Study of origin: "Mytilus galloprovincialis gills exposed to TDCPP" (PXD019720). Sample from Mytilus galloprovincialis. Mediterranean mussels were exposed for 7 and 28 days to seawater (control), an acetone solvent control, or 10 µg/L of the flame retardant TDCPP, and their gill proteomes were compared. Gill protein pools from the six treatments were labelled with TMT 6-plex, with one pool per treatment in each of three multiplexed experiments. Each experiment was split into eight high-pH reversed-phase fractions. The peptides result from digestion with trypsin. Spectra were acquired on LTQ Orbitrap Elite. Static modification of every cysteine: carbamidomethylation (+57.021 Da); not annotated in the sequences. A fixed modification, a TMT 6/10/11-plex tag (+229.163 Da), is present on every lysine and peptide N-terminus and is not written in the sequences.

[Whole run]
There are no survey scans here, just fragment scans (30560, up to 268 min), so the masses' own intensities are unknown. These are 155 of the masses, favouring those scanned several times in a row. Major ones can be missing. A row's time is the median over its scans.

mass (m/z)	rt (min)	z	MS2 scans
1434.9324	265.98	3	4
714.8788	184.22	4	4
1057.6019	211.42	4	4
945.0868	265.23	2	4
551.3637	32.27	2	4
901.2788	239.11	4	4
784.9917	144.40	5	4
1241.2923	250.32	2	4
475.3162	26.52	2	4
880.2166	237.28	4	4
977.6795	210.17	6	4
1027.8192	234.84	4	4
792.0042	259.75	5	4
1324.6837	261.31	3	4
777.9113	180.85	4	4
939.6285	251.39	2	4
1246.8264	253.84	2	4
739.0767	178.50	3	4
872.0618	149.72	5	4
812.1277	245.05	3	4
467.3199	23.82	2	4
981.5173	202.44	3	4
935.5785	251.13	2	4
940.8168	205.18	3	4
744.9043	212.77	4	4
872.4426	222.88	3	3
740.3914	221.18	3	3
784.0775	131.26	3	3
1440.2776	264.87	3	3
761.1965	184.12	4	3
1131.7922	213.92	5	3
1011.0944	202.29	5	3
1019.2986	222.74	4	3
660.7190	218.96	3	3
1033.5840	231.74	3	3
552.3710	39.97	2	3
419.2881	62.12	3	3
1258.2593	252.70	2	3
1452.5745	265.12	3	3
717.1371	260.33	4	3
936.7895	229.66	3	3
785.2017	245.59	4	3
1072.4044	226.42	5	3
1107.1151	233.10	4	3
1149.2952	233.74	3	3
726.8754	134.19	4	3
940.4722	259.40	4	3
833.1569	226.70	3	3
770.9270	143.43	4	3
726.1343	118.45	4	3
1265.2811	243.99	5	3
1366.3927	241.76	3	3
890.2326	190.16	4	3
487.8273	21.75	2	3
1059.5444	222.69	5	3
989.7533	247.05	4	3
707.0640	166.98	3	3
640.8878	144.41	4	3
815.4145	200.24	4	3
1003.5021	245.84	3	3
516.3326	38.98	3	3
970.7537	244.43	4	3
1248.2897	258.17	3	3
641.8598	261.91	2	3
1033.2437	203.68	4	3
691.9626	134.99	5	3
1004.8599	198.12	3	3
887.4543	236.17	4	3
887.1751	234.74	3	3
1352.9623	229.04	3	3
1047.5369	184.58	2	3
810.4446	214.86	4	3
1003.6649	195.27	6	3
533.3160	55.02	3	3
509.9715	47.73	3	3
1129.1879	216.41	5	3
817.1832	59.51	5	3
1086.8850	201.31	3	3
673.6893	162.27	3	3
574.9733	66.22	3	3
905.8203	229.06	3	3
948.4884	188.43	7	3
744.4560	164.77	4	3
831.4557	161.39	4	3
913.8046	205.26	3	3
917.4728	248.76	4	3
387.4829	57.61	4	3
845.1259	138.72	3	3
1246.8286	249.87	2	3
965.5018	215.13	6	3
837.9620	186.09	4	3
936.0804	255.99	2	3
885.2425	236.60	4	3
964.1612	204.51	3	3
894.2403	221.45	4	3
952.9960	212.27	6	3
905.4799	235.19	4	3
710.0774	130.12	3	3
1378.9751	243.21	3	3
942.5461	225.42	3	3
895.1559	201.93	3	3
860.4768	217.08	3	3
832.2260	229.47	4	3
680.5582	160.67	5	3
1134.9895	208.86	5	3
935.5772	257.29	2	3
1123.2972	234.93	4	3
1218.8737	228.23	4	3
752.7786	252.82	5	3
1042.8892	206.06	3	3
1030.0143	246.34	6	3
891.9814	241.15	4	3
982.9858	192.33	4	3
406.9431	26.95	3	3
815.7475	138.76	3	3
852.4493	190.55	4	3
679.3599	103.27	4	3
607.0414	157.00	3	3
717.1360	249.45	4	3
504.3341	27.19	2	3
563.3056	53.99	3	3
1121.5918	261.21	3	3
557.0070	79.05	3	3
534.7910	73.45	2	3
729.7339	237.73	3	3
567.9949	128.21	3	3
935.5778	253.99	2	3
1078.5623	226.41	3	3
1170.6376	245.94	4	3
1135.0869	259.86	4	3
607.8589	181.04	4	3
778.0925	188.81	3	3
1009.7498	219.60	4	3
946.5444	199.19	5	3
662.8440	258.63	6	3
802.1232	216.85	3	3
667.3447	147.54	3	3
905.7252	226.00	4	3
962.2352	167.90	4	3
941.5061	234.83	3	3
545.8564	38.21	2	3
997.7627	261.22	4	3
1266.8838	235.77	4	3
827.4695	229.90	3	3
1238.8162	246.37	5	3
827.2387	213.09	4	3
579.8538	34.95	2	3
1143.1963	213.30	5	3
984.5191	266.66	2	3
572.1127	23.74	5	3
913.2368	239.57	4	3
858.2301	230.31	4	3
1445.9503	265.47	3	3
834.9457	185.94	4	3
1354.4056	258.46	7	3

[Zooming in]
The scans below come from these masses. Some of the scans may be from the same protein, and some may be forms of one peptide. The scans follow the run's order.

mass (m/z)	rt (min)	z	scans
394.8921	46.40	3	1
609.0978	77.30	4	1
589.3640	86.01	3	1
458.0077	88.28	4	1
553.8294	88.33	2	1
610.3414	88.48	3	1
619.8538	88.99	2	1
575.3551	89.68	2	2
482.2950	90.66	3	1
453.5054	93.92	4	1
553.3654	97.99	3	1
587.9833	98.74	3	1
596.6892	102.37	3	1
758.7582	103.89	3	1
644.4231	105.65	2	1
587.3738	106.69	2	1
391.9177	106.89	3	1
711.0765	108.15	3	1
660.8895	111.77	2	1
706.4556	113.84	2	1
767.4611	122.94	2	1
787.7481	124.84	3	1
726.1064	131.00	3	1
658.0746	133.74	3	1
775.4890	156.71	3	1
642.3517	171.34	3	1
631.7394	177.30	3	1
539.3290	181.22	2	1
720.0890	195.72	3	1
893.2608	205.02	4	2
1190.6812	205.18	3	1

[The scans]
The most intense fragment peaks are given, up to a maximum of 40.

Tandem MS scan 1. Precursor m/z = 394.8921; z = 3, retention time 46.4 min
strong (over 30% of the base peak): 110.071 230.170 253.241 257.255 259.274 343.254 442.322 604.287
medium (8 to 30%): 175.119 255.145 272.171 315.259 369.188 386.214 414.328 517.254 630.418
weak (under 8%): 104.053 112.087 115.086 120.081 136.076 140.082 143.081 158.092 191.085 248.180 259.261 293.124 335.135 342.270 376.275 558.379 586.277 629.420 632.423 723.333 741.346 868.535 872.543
Match: LVHSMNPR (0.99)
Source protein: Uncharacterized protein (MGAL_10B020840, A0A8B6FGP2)
Ion assignments: Imm-M 104.053, Imm-H 110.071, Imm-R-NH3 112.087, y1-NH3 158.092, y1 175.119, tag ion 230.170, y2-NH3 255.145, y2 272.171, a1 315.259, b1 343.254, y3-NH3 369.188, y3 386.214, a2 414.328, b2 442.322, y4 517.254, y5-H2O 586.277, y5 604.287, y6-H2O 723.333, y6 741.346

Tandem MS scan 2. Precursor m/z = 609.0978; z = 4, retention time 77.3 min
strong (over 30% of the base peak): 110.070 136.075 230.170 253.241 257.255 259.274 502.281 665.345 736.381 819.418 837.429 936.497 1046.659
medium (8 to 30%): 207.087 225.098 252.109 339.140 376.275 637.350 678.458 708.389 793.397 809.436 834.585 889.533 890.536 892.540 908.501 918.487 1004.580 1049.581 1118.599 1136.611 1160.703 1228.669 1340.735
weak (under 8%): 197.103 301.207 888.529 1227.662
Match: ASGGYATVISHNPDTKK (0.99)
Source protein: Large ribosomal subunit protein uL2 (MGAL_10B002447, A0A8B6C5C7)
Ion assignments: Imm-H 110.070, Imm-Y 136.075, SH-CO internal 197.103, SH-H2O internal 207.087, SH internal 225.098, tag ion 230.170, HN internal 252.109, b1 301.207, SHN internal 339.140, y1 376.275, b4 502.281, a5 637.350, b5 665.345, a6 708.389, b6 736.381, a7 809.436, b7-H2O 819.418, y3 834.585, b7 837.429, a8 908.501, b8-H2O 918.487, b8 936.497, y5 1046.659, b9 1049.581, b10-H2O 1118.599, b10 1136.611, y6 1160.703

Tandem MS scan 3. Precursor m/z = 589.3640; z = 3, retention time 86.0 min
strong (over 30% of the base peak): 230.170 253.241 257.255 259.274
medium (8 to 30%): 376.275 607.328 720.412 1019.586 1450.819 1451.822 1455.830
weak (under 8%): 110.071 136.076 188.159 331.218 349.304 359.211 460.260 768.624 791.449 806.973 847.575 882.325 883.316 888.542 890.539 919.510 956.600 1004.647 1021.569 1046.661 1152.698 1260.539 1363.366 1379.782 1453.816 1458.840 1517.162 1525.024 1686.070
Match: ETFLAQNKK (0.90)
Source protein: Annexin (MGAL_10B030904, A0A8B6CGX2)
Ion assignments: tag ion 230.170, a1 331.218, b1 359.211, y1 376.275, b2 460.260, b3 607.328, b4 720.412, b5 791.449, y3 847.575, b6 919.510, y5 1046.661

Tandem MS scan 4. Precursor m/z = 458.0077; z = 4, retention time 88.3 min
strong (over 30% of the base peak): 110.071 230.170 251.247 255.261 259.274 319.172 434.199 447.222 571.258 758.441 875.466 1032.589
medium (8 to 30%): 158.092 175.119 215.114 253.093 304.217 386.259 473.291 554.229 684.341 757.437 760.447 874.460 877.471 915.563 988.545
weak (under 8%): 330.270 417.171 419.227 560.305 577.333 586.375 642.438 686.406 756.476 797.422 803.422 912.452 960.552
Match: GCIKDIIHDSGR (0.99)
Source protein: Large ribosomal subunit protein uL2 (MGAL_10B002447, A0A8B6C5C7)
Ion assignments: Imm-H 110.071, y1-NH3 158.092, y1 175.119, y2-NH3 215.114, tag ion 230.170, HD internal 253.093, y3 319.172, y4-NH3 417.171, a2 419.227, y4 434.199, b2 447.222, KD internal 473.291, y5-NH3 554.229, b3 560.305, y5 571.258, IKD internal 586.375, y6 684.341, y7 797.422, y8 912.452, b5 1032.589

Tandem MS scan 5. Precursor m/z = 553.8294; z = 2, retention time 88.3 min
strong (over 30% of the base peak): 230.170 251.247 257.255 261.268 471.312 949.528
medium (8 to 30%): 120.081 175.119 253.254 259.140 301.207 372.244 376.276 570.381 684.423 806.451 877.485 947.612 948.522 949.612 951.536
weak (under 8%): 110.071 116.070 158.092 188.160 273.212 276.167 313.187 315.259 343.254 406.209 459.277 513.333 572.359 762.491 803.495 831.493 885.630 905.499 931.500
Match: AAVVNFTR (0.99)
Source protein: 15-hydroxyprostaglandin dehydrogenase [NAD(+)] (MGAL_10B059740, A0A8B6EKZ9)
Ion assignments: Imm-F 120.081, y1-NH3 158.092, y1 175.119, tag ion 230.170, y2-NH3 259.140, a1 273.212, y2 276.167, b1 301.207, VVN internal 313.187, b2 372.244, y3-NH3 406.209, b3 471.312, b4 570.381, b5 684.423, a6 803.495, y7 806.451, b6 831.493

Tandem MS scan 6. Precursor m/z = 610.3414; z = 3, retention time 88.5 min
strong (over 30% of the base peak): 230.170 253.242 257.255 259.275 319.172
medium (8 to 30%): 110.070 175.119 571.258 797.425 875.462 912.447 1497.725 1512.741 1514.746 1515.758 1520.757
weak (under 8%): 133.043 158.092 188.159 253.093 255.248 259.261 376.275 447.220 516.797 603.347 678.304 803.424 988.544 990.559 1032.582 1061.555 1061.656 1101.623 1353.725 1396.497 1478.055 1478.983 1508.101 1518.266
The same neutral mass as scan 4, at another charge and at about the same time. Recurring here: that scan's b2, b5, y1, y3, y5, y7 and y8.
Match: GCIKDIIHDSGR (0.99)
Source protein: Large ribosomal subunit protein uL2 (MGAL_10B002447, A0A8B6C5C7)
Ion assignments: Imm-H 110.070, Imm-C(cam) 133.043, y1-NH3 158.092, y1 175.119, tag ion 230.170, y3 319.172, b2 447.220, b5^2 516.797, y5 571.258, y7 797.425, y8 912.447, b5 1032.582

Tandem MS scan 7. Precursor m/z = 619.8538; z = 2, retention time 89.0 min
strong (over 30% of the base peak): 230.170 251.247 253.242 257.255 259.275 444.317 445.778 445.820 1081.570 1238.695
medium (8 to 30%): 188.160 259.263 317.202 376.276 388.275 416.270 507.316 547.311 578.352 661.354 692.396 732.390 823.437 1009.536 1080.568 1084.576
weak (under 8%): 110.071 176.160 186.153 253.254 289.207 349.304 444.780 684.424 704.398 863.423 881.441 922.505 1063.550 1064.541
Match: SVMNAMK (0.99)
Source protein: Myosin I (MGAL_10B026150, A0A8B6BZN5)
Ion assignments: tag ion 230.170, a1 289.207, b1 317.202, y1 376.276, a2 388.275, b2 416.270, y2 507.316, b3 547.311, y3 578.352, b4 661.354, y4 692.396, a5 704.398, b5 732.390, y5 823.437, b6 863.423, y6 922.505, precursor 1238.695

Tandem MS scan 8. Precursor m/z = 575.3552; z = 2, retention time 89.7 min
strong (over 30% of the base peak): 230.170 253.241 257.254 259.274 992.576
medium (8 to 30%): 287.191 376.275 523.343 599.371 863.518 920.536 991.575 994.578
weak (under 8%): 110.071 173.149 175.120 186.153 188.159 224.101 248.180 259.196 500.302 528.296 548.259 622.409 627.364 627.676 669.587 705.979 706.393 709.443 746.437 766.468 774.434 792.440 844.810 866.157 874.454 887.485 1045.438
Match: GPGSVFK (0.99)
Source protein: Large ribosomal subunit protein uL2 (MGAL_10B002447, A0A8B6C5C7)
Ion assignments: tag ion 230.170, a1 259.196, b1 287.191, y1 376.275, a4 500.302, y2 523.343, b4 528.296, a5 599.371, y3 622.409, b5 627.364, y4 709.443, a6 746.437, y5 766.468, b6 774.434, y6 863.518

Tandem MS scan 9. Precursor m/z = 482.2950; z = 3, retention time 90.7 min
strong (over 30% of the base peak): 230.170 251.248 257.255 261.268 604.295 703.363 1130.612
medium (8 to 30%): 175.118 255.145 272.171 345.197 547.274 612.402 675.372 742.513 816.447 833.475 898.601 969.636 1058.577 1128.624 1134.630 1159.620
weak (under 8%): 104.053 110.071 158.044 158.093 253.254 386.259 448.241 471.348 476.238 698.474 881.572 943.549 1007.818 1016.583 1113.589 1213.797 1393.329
Match: DMAGVLKPR (0.99)
Source protein: Pyruvate carboxylase (MGAL_10B041924, A0A8B6G4G5)
Ion assignments: Imm-M 104.053, y1-NH3 158.093, y1 175.118, tag ion 230.170, y2-NH3 255.145, y2 272.171, b1 345.197, a2 448.241, b2 476.238, b3 547.274, b4 604.295, y3-NH3 612.402, a5 675.372, b5 703.363, y4 742.513, b6 816.447, y6-NH3 881.572, y6 898.601, y7 969.636

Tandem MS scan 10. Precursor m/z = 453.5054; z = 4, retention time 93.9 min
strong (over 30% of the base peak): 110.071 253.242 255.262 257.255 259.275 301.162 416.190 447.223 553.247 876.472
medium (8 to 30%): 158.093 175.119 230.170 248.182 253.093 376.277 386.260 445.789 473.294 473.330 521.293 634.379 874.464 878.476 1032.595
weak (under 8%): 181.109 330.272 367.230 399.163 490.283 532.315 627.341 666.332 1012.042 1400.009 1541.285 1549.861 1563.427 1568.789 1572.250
Compared with scan 4, the neutral mass is about 18.01 Da lighter. Recurring here: scan 4's b2, b5 and y1. Moved by the same mass: scan 4's y3 to 301.162, y4 to 416.190, y5 to 553.247, y6 to 666.332.
Match: GCIKDIIHDS(-18.01)GR (0.85); something else (0.15)
Source protein: Large ribosomal subunit protein uL2 (MGAL_10B002447, A0A8B6C5C7)
Ion assignments: Imm-H 110.071, y1-NH3 158.093, y1 175.119, tag ion 230.170, HD internal 253.093, y3 301.162, y4-NH3 399.163, y4 416.190, b2 447.223, KD internal 473.294, a3 532.315, y5 553.247, y6 666.332, b5 1032.595

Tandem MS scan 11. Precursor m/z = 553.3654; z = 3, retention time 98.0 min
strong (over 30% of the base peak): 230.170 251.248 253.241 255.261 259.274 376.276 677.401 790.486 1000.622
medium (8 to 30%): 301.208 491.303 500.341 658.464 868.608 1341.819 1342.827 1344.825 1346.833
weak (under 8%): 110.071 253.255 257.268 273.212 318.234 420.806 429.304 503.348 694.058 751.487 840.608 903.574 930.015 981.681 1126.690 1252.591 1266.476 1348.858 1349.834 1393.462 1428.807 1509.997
Match: AKPILSVDK (0.99)
Source protein: NADH dehydrogenase [ubiquinone] 1 alpha subcomplex subunit 6 (MGAL_10B086371, A0A8B6HE36)
Ion assignments: tag ion 230.170, a1 273.212, b1 301.208, y1 376.276, y2 491.303, b2 658.464, y4 677.401, y5 790.486, a4 840.608, b4 868.608, y6 903.574, b5 981.681, y7 1000.622

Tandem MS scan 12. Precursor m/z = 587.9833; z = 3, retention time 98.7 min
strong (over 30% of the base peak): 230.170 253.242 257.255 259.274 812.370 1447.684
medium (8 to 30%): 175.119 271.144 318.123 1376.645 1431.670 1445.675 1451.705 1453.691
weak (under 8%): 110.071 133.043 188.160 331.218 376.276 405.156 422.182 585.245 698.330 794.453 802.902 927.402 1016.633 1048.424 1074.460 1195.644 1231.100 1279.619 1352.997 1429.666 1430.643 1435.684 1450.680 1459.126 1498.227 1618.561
Match: TKFDNLYSCR (0.99)
Source protein: Adenosylhomocysteinase (MGAL_10B038663, A0A8B6G4Q1)
Ion assignments: Imm-C(cam) 133.043, y1 175.119, tag ion 230.170, y2-NH3 318.123, b1 331.218, y3-NH3 405.156, y3 422.182, y4 585.245, y5 698.330, y6 812.370, y7 927.402, y8 1074.460

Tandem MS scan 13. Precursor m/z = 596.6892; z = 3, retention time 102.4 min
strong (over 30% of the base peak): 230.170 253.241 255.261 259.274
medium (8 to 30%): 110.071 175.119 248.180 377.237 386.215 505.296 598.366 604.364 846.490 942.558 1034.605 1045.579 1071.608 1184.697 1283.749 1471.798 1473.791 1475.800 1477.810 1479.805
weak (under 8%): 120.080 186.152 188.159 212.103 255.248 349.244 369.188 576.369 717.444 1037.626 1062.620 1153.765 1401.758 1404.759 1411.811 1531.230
Match: FQVLEAQKPNR (0.99)
Source protein: Uncharacterized protein (MGAL_10B020840, A0A8B6FGP2)
Ion assignments: Imm-F 120.080, y1 175.119, tag ion 230.170, a1 349.244, y3-NH3 369.188, b1 377.237, y3 386.215, b2 505.296, a3 576.369, b3 604.364, b4 717.444, b5 846.490, y6 942.558, b7 1045.579, y7 1071.608, y8 1184.697, y9 1283.749, y10 1411.811

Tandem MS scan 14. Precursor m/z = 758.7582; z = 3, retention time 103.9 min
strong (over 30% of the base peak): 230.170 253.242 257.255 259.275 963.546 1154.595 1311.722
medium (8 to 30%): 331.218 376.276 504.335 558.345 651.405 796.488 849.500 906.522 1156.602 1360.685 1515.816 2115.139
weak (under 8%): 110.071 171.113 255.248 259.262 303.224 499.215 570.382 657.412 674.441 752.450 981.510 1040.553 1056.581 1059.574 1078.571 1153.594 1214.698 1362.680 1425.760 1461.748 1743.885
Match: TINVRPTANN(+0.98)GGPTFQK (0.99)
Source protein: Myosin I (MGAL_10B026150, A0A8B6BZN5)
Ion assignments: tag ion 230.170, a1 303.224, b1 331.218, y1 376.276, PTANN(+0.98) internal 499.215, y2 504.335, b3 558.345, y3 651.405, b4 657.412, y4 752.450, b5-NH3 796.488, y5 849.500, y6 906.522, y7 963.546, y8 1078.571, b10 1311.722, b12 1425.760, y12 1461.748

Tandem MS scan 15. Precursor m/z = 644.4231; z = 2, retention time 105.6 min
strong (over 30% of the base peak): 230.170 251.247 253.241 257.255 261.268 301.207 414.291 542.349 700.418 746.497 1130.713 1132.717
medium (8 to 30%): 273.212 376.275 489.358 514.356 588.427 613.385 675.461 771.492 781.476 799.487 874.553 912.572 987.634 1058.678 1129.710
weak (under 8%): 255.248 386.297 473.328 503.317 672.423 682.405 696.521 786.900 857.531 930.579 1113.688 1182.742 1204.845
Match: ALQASVLK (0.99)
Source protein: Fructose-bisphosphate aldolase (MGAL_10B028849, A0A8B6BVI8)
Ion assignments: tag ion 230.170, a1 273.212, b1 301.207, y1 376.275, a2 386.297, b2 414.291, y2 489.358, a3 514.356, b3 542.349, y3 588.427, b4 613.385, a5 672.423, y4 675.461, b5-H2O 682.405, b5 700.418, y5 746.497, a6 771.492, b6-H2O 781.476, b6 799.487, y6-NH3 857.531, y6 874.553, b7 912.572, y7 987.634

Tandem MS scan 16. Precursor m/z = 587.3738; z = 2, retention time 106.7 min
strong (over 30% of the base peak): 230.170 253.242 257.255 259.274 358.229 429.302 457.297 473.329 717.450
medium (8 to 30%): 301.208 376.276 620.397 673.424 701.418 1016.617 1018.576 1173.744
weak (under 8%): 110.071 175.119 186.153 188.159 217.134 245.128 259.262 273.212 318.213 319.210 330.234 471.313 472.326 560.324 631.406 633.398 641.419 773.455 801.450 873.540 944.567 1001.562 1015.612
Match: AGVPFPK (0.99)
Source protein: Fructose-bisphosphate aldolase (MGAL_10B028849, A0A8B6BVI8)
Ion assignments: PF-CO internal 217.134, tag ion 230.170, PF internal 245.128, a1 273.212, b1 301.208, a2 330.234, b2 358.229, y1 376.276, a3 429.302, b3 457.297, y2 473.329, y3 620.397, a5 673.424, b5 701.418, y4 717.450, y6 873.540, precursor 1173.744

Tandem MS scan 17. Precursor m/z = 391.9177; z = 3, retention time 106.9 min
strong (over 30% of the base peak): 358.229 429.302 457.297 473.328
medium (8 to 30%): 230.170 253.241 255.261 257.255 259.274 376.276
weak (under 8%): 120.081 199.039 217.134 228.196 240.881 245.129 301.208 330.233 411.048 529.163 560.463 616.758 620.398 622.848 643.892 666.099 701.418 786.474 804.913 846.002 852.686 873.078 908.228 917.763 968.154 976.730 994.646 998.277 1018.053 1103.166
The same neutral mass as scan 16, at another charge and at about the same time. Recurring here: that scan's b1, b2, b3, b5, y1, y2 and y3.
Match: AGVPFPK (0.98)
Source protein: Fructose-bisphosphate aldolase (MGAL_10B028849, A0A8B6BVI8)
Ion assignments: Imm-F 120.081, PF-CO internal 217.134, tag ion 230.170, PF internal 245.129, b1 301.208, a2 330.233, b2 358.229, y1 376.276, a3 429.302, b3 457.297, y2 473.328, y3 620.398, b5 701.418

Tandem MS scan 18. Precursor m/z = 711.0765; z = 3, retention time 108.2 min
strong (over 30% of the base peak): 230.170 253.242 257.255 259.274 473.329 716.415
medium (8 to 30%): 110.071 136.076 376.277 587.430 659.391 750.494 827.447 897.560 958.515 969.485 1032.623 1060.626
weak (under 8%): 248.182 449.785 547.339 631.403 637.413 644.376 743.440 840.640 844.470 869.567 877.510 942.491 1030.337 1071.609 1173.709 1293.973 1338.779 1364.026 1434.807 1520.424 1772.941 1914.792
Match: KYFYINQGGEPK (0.99)
Source protein: Myosin I (MGAL_10B026150, A0A8B6BZN5)
Ion assignments: Imm-Y 136.076, tag ion 230.170, y1 376.277, y2 473.329, b1 587.430, b6^2 644.376, y4 659.391, y5 716.415, b2 750.494, y6-NH3 827.447, y6 844.470, a3 869.567, b3 897.560, y7 958.515, a4 1032.623, b4 1060.626, y8 1071.609, b5 1173.709

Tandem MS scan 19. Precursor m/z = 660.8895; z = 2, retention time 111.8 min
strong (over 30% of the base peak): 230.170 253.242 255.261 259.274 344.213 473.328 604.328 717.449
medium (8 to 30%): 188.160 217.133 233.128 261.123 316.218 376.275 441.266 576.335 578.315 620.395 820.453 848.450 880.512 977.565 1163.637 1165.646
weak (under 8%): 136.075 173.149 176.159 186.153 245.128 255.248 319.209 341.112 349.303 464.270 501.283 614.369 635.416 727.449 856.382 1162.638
Match: NPYPFPK (0.99)
Source protein: Uncharacterized protein (MGAL_10B084806, A0A8B6GU24)
Ion assignments: Imm-Y 136.075, PF-CO internal 217.133, tag ion 230.170, PY-CO internal 233.128, PF internal 245.128, PY internal 261.123, a1 316.218, b1 344.213, y1 376.275, b2 441.266, y2 473.328, a3 576.335, b3 604.328, y3 620.395, y4 717.449, a5 820.453, b5 848.450, y5 880.512, y6 977.565

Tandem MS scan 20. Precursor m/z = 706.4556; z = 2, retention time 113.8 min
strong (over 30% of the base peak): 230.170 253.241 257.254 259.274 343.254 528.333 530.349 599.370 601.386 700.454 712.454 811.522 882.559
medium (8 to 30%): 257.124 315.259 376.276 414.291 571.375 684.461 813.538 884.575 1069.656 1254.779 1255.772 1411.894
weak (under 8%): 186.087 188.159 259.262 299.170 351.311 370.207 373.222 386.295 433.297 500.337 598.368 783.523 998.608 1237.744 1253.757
Match: IANAIVAPGK (0.99)
Source protein: Fructose-bisphosphate aldolase (MGAL_10B028849, A0A8B6BVI8)
Ion assignments: AN internal 186.087, tag ion 230.170, ANA internal 257.124, NAI internal 299.170, a1 315.259, b1 343.254, ANAI internal 370.207, y1 376.276, a2 386.295, b2 414.291, y2 433.297, a3 500.337, b3 528.333, y3 530.349, a4 571.375, b4 599.370, y4 601.386, a5 684.461, y5 700.454, b5 712.454, a6 783.523, b6 811.522, y6 813.538, b7 882.559, y7 884.575, y8 998.608, y9 1069.656, precursor 1411.894

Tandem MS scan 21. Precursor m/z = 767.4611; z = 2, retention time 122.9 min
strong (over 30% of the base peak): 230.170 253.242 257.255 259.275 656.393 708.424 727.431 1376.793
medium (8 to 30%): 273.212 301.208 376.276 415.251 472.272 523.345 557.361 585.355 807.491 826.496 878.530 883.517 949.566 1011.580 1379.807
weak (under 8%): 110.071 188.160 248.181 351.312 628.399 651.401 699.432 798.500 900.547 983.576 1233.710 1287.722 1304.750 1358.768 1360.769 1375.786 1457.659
Match: ANGLAAVGQFK (0.99)
Source protein: Fructose-bisphosphate aldolase (MGAL_10B028849, A0A8B6BVI8)
Ion assignments: tag ion 230.170, a1 273.212, b1 301.208, y1 376.276, b2 415.251, b3 472.272, y2 523.345, a4 557.361, b4 585.355, a5 628.399, y3 651.401, b5 656.393, a6 699.432, y4 708.424, b6 727.431, a7 798.500, y5 807.491, b7 826.496, y6 878.530, b8 883.517, y7 949.566, b9 1011.580, y10 1233.710

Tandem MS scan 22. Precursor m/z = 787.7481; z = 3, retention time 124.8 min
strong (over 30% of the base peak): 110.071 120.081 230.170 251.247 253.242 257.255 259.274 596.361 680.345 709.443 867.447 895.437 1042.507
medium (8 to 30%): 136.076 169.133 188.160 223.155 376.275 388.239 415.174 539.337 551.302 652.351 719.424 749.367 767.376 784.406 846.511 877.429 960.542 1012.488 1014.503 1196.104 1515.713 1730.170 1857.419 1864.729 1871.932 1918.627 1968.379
Match: SAYESQFPVYNHIGYK (0.99)
Source protein: Uncharacterized protein (MGAL_10B020840, A0A8B6FGP2)
Ion assignments: Imm-H 110.071, Imm-F 120.081, Imm-Y 136.076, tag ion 230.170, y1 376.275, b2 388.239, YNH internal 415.174, y2 539.337, b3 551.302, y3 596.361, a4 652.351, b4 680.345, y4 709.443, b5-H2O 749.367, b5 767.376, y5 846.511, b6-H2O 877.429, b6 895.437, y6 960.542, y15-NH3^2 1014.503, b7 1042.507

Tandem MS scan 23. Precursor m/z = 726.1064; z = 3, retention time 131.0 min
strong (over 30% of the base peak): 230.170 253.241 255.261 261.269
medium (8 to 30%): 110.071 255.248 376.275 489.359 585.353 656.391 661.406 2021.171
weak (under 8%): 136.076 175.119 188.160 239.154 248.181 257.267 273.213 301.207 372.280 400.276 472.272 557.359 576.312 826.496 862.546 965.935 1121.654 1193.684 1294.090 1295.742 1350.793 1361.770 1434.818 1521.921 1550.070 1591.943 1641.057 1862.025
Relative to scan 21, this peptide measures about 642.39 Da heavier. Shared peaks include scan 21's b1, b3, b4, b5, b7 and y1. Shifted by that mass: scan 21's y7 to 1591.943 (y11 here).
Match: ANGLAAVGQFKGDIK (0.99)
Source protein: Fructose-bisphosphate aldolase (MGAL_10B028849, A0A8B6BVI8)
Ion assignments: tag ion 230.170, a1 273.213, b1 301.207, y1 376.275, b3 472.272, y2 489.359, a4 557.359, b4 585.353, b5 656.391, y4 661.406, b7 826.496, y11 1591.943

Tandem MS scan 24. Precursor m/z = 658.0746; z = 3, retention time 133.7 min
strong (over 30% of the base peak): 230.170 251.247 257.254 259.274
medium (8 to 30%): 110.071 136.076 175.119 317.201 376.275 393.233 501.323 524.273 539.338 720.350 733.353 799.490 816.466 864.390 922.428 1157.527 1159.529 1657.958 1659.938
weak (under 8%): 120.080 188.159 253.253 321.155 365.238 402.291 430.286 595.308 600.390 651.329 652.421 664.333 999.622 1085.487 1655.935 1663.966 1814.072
Match: SIAVTDKFIYK (0.99)
Source protein: Myosin I (MGAL_10B026150, A0A8B6BZN5)
Ion assignments: Imm-F 120.080, Imm-Y 136.076, tag ion 230.170, b1 317.201, y1 376.275, a2 402.291, b2 430.286, b3 501.323, y2 539.338, b4 600.390, y3 652.421, y4 799.490, b6 816.466

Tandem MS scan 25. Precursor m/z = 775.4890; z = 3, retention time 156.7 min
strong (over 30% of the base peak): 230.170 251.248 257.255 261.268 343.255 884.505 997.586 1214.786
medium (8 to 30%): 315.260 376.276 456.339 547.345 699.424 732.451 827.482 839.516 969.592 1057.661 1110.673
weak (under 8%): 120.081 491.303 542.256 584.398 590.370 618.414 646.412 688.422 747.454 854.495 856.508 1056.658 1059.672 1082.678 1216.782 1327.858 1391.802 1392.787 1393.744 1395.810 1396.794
Match: LLQDQGIIPGIKVDK (0.99)
Source protein: Fructose-bisphosphate aldolase (MGAL_10B028849, A0A8B6BVI8)
Ion assignments: tag ion 230.170, a1 315.260, b1 343.255, y1 376.276, b2 456.339, y2 491.303, b3 584.398, y3 590.370, b4 699.424, b5 827.482, PGIKVD internal 839.516, a6 856.508, b6 884.505, a7 969.592, b7 997.586, a8 1082.678, b8 1110.673, y7 1214.786

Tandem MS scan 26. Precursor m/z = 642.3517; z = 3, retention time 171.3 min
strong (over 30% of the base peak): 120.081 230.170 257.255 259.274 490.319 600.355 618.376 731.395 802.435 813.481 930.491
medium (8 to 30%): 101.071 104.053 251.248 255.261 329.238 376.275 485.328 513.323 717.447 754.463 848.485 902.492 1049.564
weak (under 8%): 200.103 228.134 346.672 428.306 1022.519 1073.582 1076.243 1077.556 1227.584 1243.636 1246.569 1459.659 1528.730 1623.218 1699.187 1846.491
Match: VVGDMAQFMVQNK (0.99)
Source protein: Pyruvate carboxylase (MGAL_10B041924, A0A8B6G4G5)
Ion assignments: Imm-Q 101.071, Imm-M 104.053, Imm-F 120.081, AQ internal 200.103, VQ internal 228.134, tag ion 230.170, b1 329.238, y1 376.275, b2 428.306, b3 485.328, y2 490.319, b4 600.355, y3 618.376, y4 717.447, b5 731.395, b6 802.435, y5 848.485, a7 902.492, b7 930.491, a8 1049.564, b8 1077.556

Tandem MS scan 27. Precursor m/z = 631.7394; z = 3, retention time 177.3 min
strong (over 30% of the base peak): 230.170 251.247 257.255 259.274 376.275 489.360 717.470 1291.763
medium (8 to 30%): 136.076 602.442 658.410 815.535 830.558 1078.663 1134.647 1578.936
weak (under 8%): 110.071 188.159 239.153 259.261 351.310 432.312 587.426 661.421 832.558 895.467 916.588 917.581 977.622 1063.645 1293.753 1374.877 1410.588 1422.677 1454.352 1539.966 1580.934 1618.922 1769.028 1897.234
Match: KIDTFLDILK (0.99)
Source protein: Rhophilin-2 (MGAL_10B059490, A0A8B6GYR3)
Ion assignments: tag ion 230.170, y1 376.275, y2 489.360, b1 587.426, y3 602.442, y4 717.470, b3 815.535, y5 830.558, b4 916.588, y6 977.622, b5 1063.645, y7 1078.663, b7 1291.763

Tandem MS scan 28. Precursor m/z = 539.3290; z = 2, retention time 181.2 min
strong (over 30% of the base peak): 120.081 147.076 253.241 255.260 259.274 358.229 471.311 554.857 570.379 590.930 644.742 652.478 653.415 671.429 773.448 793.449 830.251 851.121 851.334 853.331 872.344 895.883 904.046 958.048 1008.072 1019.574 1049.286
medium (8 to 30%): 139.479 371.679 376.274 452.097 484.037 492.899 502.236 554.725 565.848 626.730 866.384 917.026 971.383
Match: QLVTLFQ (0.90)
Source protein: G protein-coupled receptor kinase interactor 2 (MGAL_10B064604, A0A8B6CSD2)
Ion assignments: Imm-F 120.081, y1 147.076, b1 358.229, b2 471.311, b3 570.379, b4-H2O 653.415, b4 671.429

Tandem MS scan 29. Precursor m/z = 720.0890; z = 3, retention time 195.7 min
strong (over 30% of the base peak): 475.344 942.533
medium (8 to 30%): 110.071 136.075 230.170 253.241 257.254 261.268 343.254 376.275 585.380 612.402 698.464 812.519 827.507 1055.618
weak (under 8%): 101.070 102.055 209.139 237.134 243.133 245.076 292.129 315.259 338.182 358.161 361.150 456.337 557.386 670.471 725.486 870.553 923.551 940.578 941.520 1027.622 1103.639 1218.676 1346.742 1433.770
Match: ILELEDIYQSLHVK (0.99)
Source protein: Proteasome activator subunit 3 (PA28 gamma) (MGAL_10B054758, A0A8B6DUQ9)
Ion assignments: Imm-Q 101.070, Imm-E 102.055, Imm-H 110.071, Imm-Y 136.075, HV-CO internal 209.139, tag ion 230.170, HV internal 237.134, LE internal 243.133, ED internal 245.076, YQ internal 292.129, a1 315.259, SLH internal 338.182, b1 343.254, LED internal 358.161, y1 376.275, b2 456.337, y2 475.344, a3 557.386, b3 585.380, y3 612.402, a4 670.471, b4 698.464, y4 725.486, y5 812.519, b5 827.507, y6-NH3 923.551, y6 940.578, b6 942.533, a7 1027.622, b7 1055.618, y7 1103.639, b8 1218.676, b9 1346.742, b10 1433.770

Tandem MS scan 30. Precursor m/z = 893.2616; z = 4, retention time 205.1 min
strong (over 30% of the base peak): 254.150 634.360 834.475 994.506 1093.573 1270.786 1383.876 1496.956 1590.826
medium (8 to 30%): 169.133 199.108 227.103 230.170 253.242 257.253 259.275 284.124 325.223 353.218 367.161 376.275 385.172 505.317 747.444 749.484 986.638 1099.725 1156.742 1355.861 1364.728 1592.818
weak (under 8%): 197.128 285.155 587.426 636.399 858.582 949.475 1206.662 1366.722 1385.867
Match: KASLQIGNILPVGVMPEGTIVCSLEEK (0.99)
Source protein: Large ribosomal subunit protein uL2 (MGAL_10B002447, A0A8B6C5C7)
Ion assignments: PV-CO internal 169.133, PV internal 197.128, PE-CO internal 199.108, PE internal 227.103, tag ion 230.170, PVG internal 254.150, PEG internal 284.124, IGN internal 285.155, PVGV internal 353.218, y1 376.275, PEGT internal 385.172, y2 505.317, b1 587.426, y3 634.360, y4 747.444, y5 834.475, b4 858.582, b5 986.638, y6 994.506, y7 1093.573, b6 1099.725, b7 1156.742, y8 1206.662, b8 1270.786, y10 1364.728, b9 1383.876, b10 1496.956, y12 1590.826

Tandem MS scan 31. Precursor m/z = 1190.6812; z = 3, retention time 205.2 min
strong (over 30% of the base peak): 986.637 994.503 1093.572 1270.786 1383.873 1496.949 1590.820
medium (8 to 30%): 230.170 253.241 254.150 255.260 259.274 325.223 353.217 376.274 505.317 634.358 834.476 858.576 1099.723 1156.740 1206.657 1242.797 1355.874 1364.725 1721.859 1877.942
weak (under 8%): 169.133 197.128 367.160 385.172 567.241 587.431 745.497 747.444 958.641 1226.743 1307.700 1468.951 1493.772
Same neutral mass as scan 30, at another charge and at about the same time. Recurring here: scan 30's y3, y4, y5, y6, y7, y8, y10 and y12.
Match: KASLQIGNILPVGVMPEGTIVCSLEEK (0.99)
Source protein: Large ribosomal subunit protein uL2 (MGAL_10B002447, A0A8B6C5C7)
Ion assignments: PV-CO internal 169.133, PV internal 197.128, tag ion 230.170, PVG internal 254.150, PVGV internal 353.217, y1 376.274, PEGT internal 385.172, y2 505.317, b1 587.431, y3 634.358, b3 745.497, y4 747.444, y5 834.476, b4 858.576, a5 958.641, b5 986.637, y6 994.503, y7 1093.572, b6 1099.723, b7 1156.740, y8 1206.657, a8 1242.797, b8 1270.786, y9 1307.700, a9 1355.874, y10 1364.725, b9 1383.873, a10 1468.951, y11 1493.772, b10 1496.949, y12 1590.820, y13 1721.859, y15 1877.942

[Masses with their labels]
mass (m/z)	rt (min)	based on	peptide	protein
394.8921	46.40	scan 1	LVHSMNPR	Uncharacterized protein (A0A8B6FGP2)
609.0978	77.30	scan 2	ASGGYATVISHNPDTKK	Large ribosomal subunit protein uL2 (A0A8B6C5C7)
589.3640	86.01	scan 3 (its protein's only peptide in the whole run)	ETFLAQNKK	Annexin (A0A8B6CGX2) (rests on one peptide)
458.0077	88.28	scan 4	GCIKDIIHDSGR	Large ribosomal subunit protein uL2 (A0A8B6C5C7)
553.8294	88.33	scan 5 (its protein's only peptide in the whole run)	AAVVNFTR	15-hydroxyprostaglandin dehydrogenase [NAD(+)] (A0A8B6EKZ9) (rests on one peptide)
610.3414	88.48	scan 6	GCIKDIIHDSGR	Large ribosomal subunit protein uL2 (A0A8B6C5C7)
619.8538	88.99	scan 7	SVMNAMK	Myosin I (A0A8B6BZN5)
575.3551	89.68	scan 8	GPGSVFK	Large ribosomal subunit protein uL2 (A0A8B6C5C7)
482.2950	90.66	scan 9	DMAGVLKPR	Pyruvate carboxylase (A0A8B6G4G5)
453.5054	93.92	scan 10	GCIKDIIHDS(-18.01)GR	Large ribosomal subunit protein uL2 (A0A8B6C5C7)
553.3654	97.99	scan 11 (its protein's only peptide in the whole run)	AKPILSVDK	NADH dehydrogenase [ubiquinone] 1 alpha subcomplex subunit 6 (A0A8B6HE36) (rests on one peptide)
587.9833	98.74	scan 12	TKFDNLYSCR	Adenosylhomocysteinase (A0A8B6G4Q1)
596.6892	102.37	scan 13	FQVLEAQKPNR	Uncharacterized protein (A0A8B6FGP2)
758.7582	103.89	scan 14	TINVRPTANN(+0.98)GGPTFQK	Myosin I (A0A8B6BZN5)
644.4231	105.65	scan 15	ALQASVLK	Fructose-bisphosphate aldolase (A0A8B6BVI8)
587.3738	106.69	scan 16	AGVPFPK	Fructose-bisphosphate aldolase (A0A8B6BVI8)
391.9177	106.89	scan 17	AGVPFPK	Fructose-bisphosphate aldolase (A0A8B6BVI8)
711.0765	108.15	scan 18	KYFYINQGGEPK	Myosin I (A0A8B6BZN5)
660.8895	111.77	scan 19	NPYPFPK	Uncharacterized protein (A0A8B6GU24)
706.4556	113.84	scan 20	IANAIVAPGK	Fructose-bisphosphate aldolase (A0A8B6BVI8)
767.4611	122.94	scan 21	ANGLAAVGQFK	Fructose-bisphosphate aldolase (A0A8B6BVI8)
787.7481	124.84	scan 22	SAYESQFPVYNHIGYK	Uncharacterized protein (A0A8B6FGP2)
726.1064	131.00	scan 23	ANGLAAVGQFKGDIK	Fructose-bisphosphate aldolase (A0A8B6BVI8)
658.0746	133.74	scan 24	SIAVTDKFIYK	Myosin I (A0A8B6BZN5)
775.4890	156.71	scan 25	LLQDQGIIPGIKVDK	Fructose-bisphosphate aldolase (A0A8B6BVI8)
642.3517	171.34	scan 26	VVGDMAQFMVQNK	Pyruvate carboxylase (A0A8B6G4G5)
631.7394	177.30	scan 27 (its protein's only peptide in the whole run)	KIDTFLDILK	Rhophilin-2 (A0A8B6GYR3) (rests on one peptide)
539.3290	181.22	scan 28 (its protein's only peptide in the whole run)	QLVTLFQ	G protein-coupled receptor kinase interactor 2 (A0A8B6CSD2) (rests on one peptide)
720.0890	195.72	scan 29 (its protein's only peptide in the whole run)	ILELEDIYQSLHVK	Proteasome activator subunit 3 (PA28 gamma) (A0A8B6DUQ9) (rests on one peptide)
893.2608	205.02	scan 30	KASLQIGNILPVGVMPEGTIVCSLEEK	Large ribosomal subunit protein uL2 (A0A8B6C5C7)
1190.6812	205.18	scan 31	KASLQIGNILPVGVMPEGTIVCSLEEK	Large ribosomal subunit protein uL2 (A0A8B6C5C7)

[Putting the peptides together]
- Scans 1, 13 and 22: 3 peptides of Uncharacterized protein (MGAL_10B020840, A0A8B6FGP2). These scans cover residues 398-408, 453-460 and 736-751 of its 820 residues.
- Scans 2, 4, 6, 8, 10, 30 and 31: 4 peptides of Large ribosomal subunit protein uL2 (MGAL_10B002447, A0A8B6C5C7). These scans cover residues 11-17, 43-54, 93-119 and 129-145 of its 260 residues.
- Scans 7, 14, 18 and 24: 4 peptides of Myosin I (MGAL_10B026150, A0A8B6BZN5). These scans cover residues 941-952, 964-970, 1597-1607 and 1698-1714 of its 1727 residues.
- Scans 9 and 26: 2 peptides of Pyruvate carboxylase (MGAL_10B041924, A0A8B6G4G5). These scans cover residues 308-316 and 479-491 of its 748 residues.
- Scans 15, 16, 17, 20, 21, 23 and 25: 6 peptides of Fructose-bisphosphate aldolase (MGAL_10B028849, A0A8B6BVI8). These scans cover residues 21-30, 92-113, 307-314 and 336-350 of its 365 residues.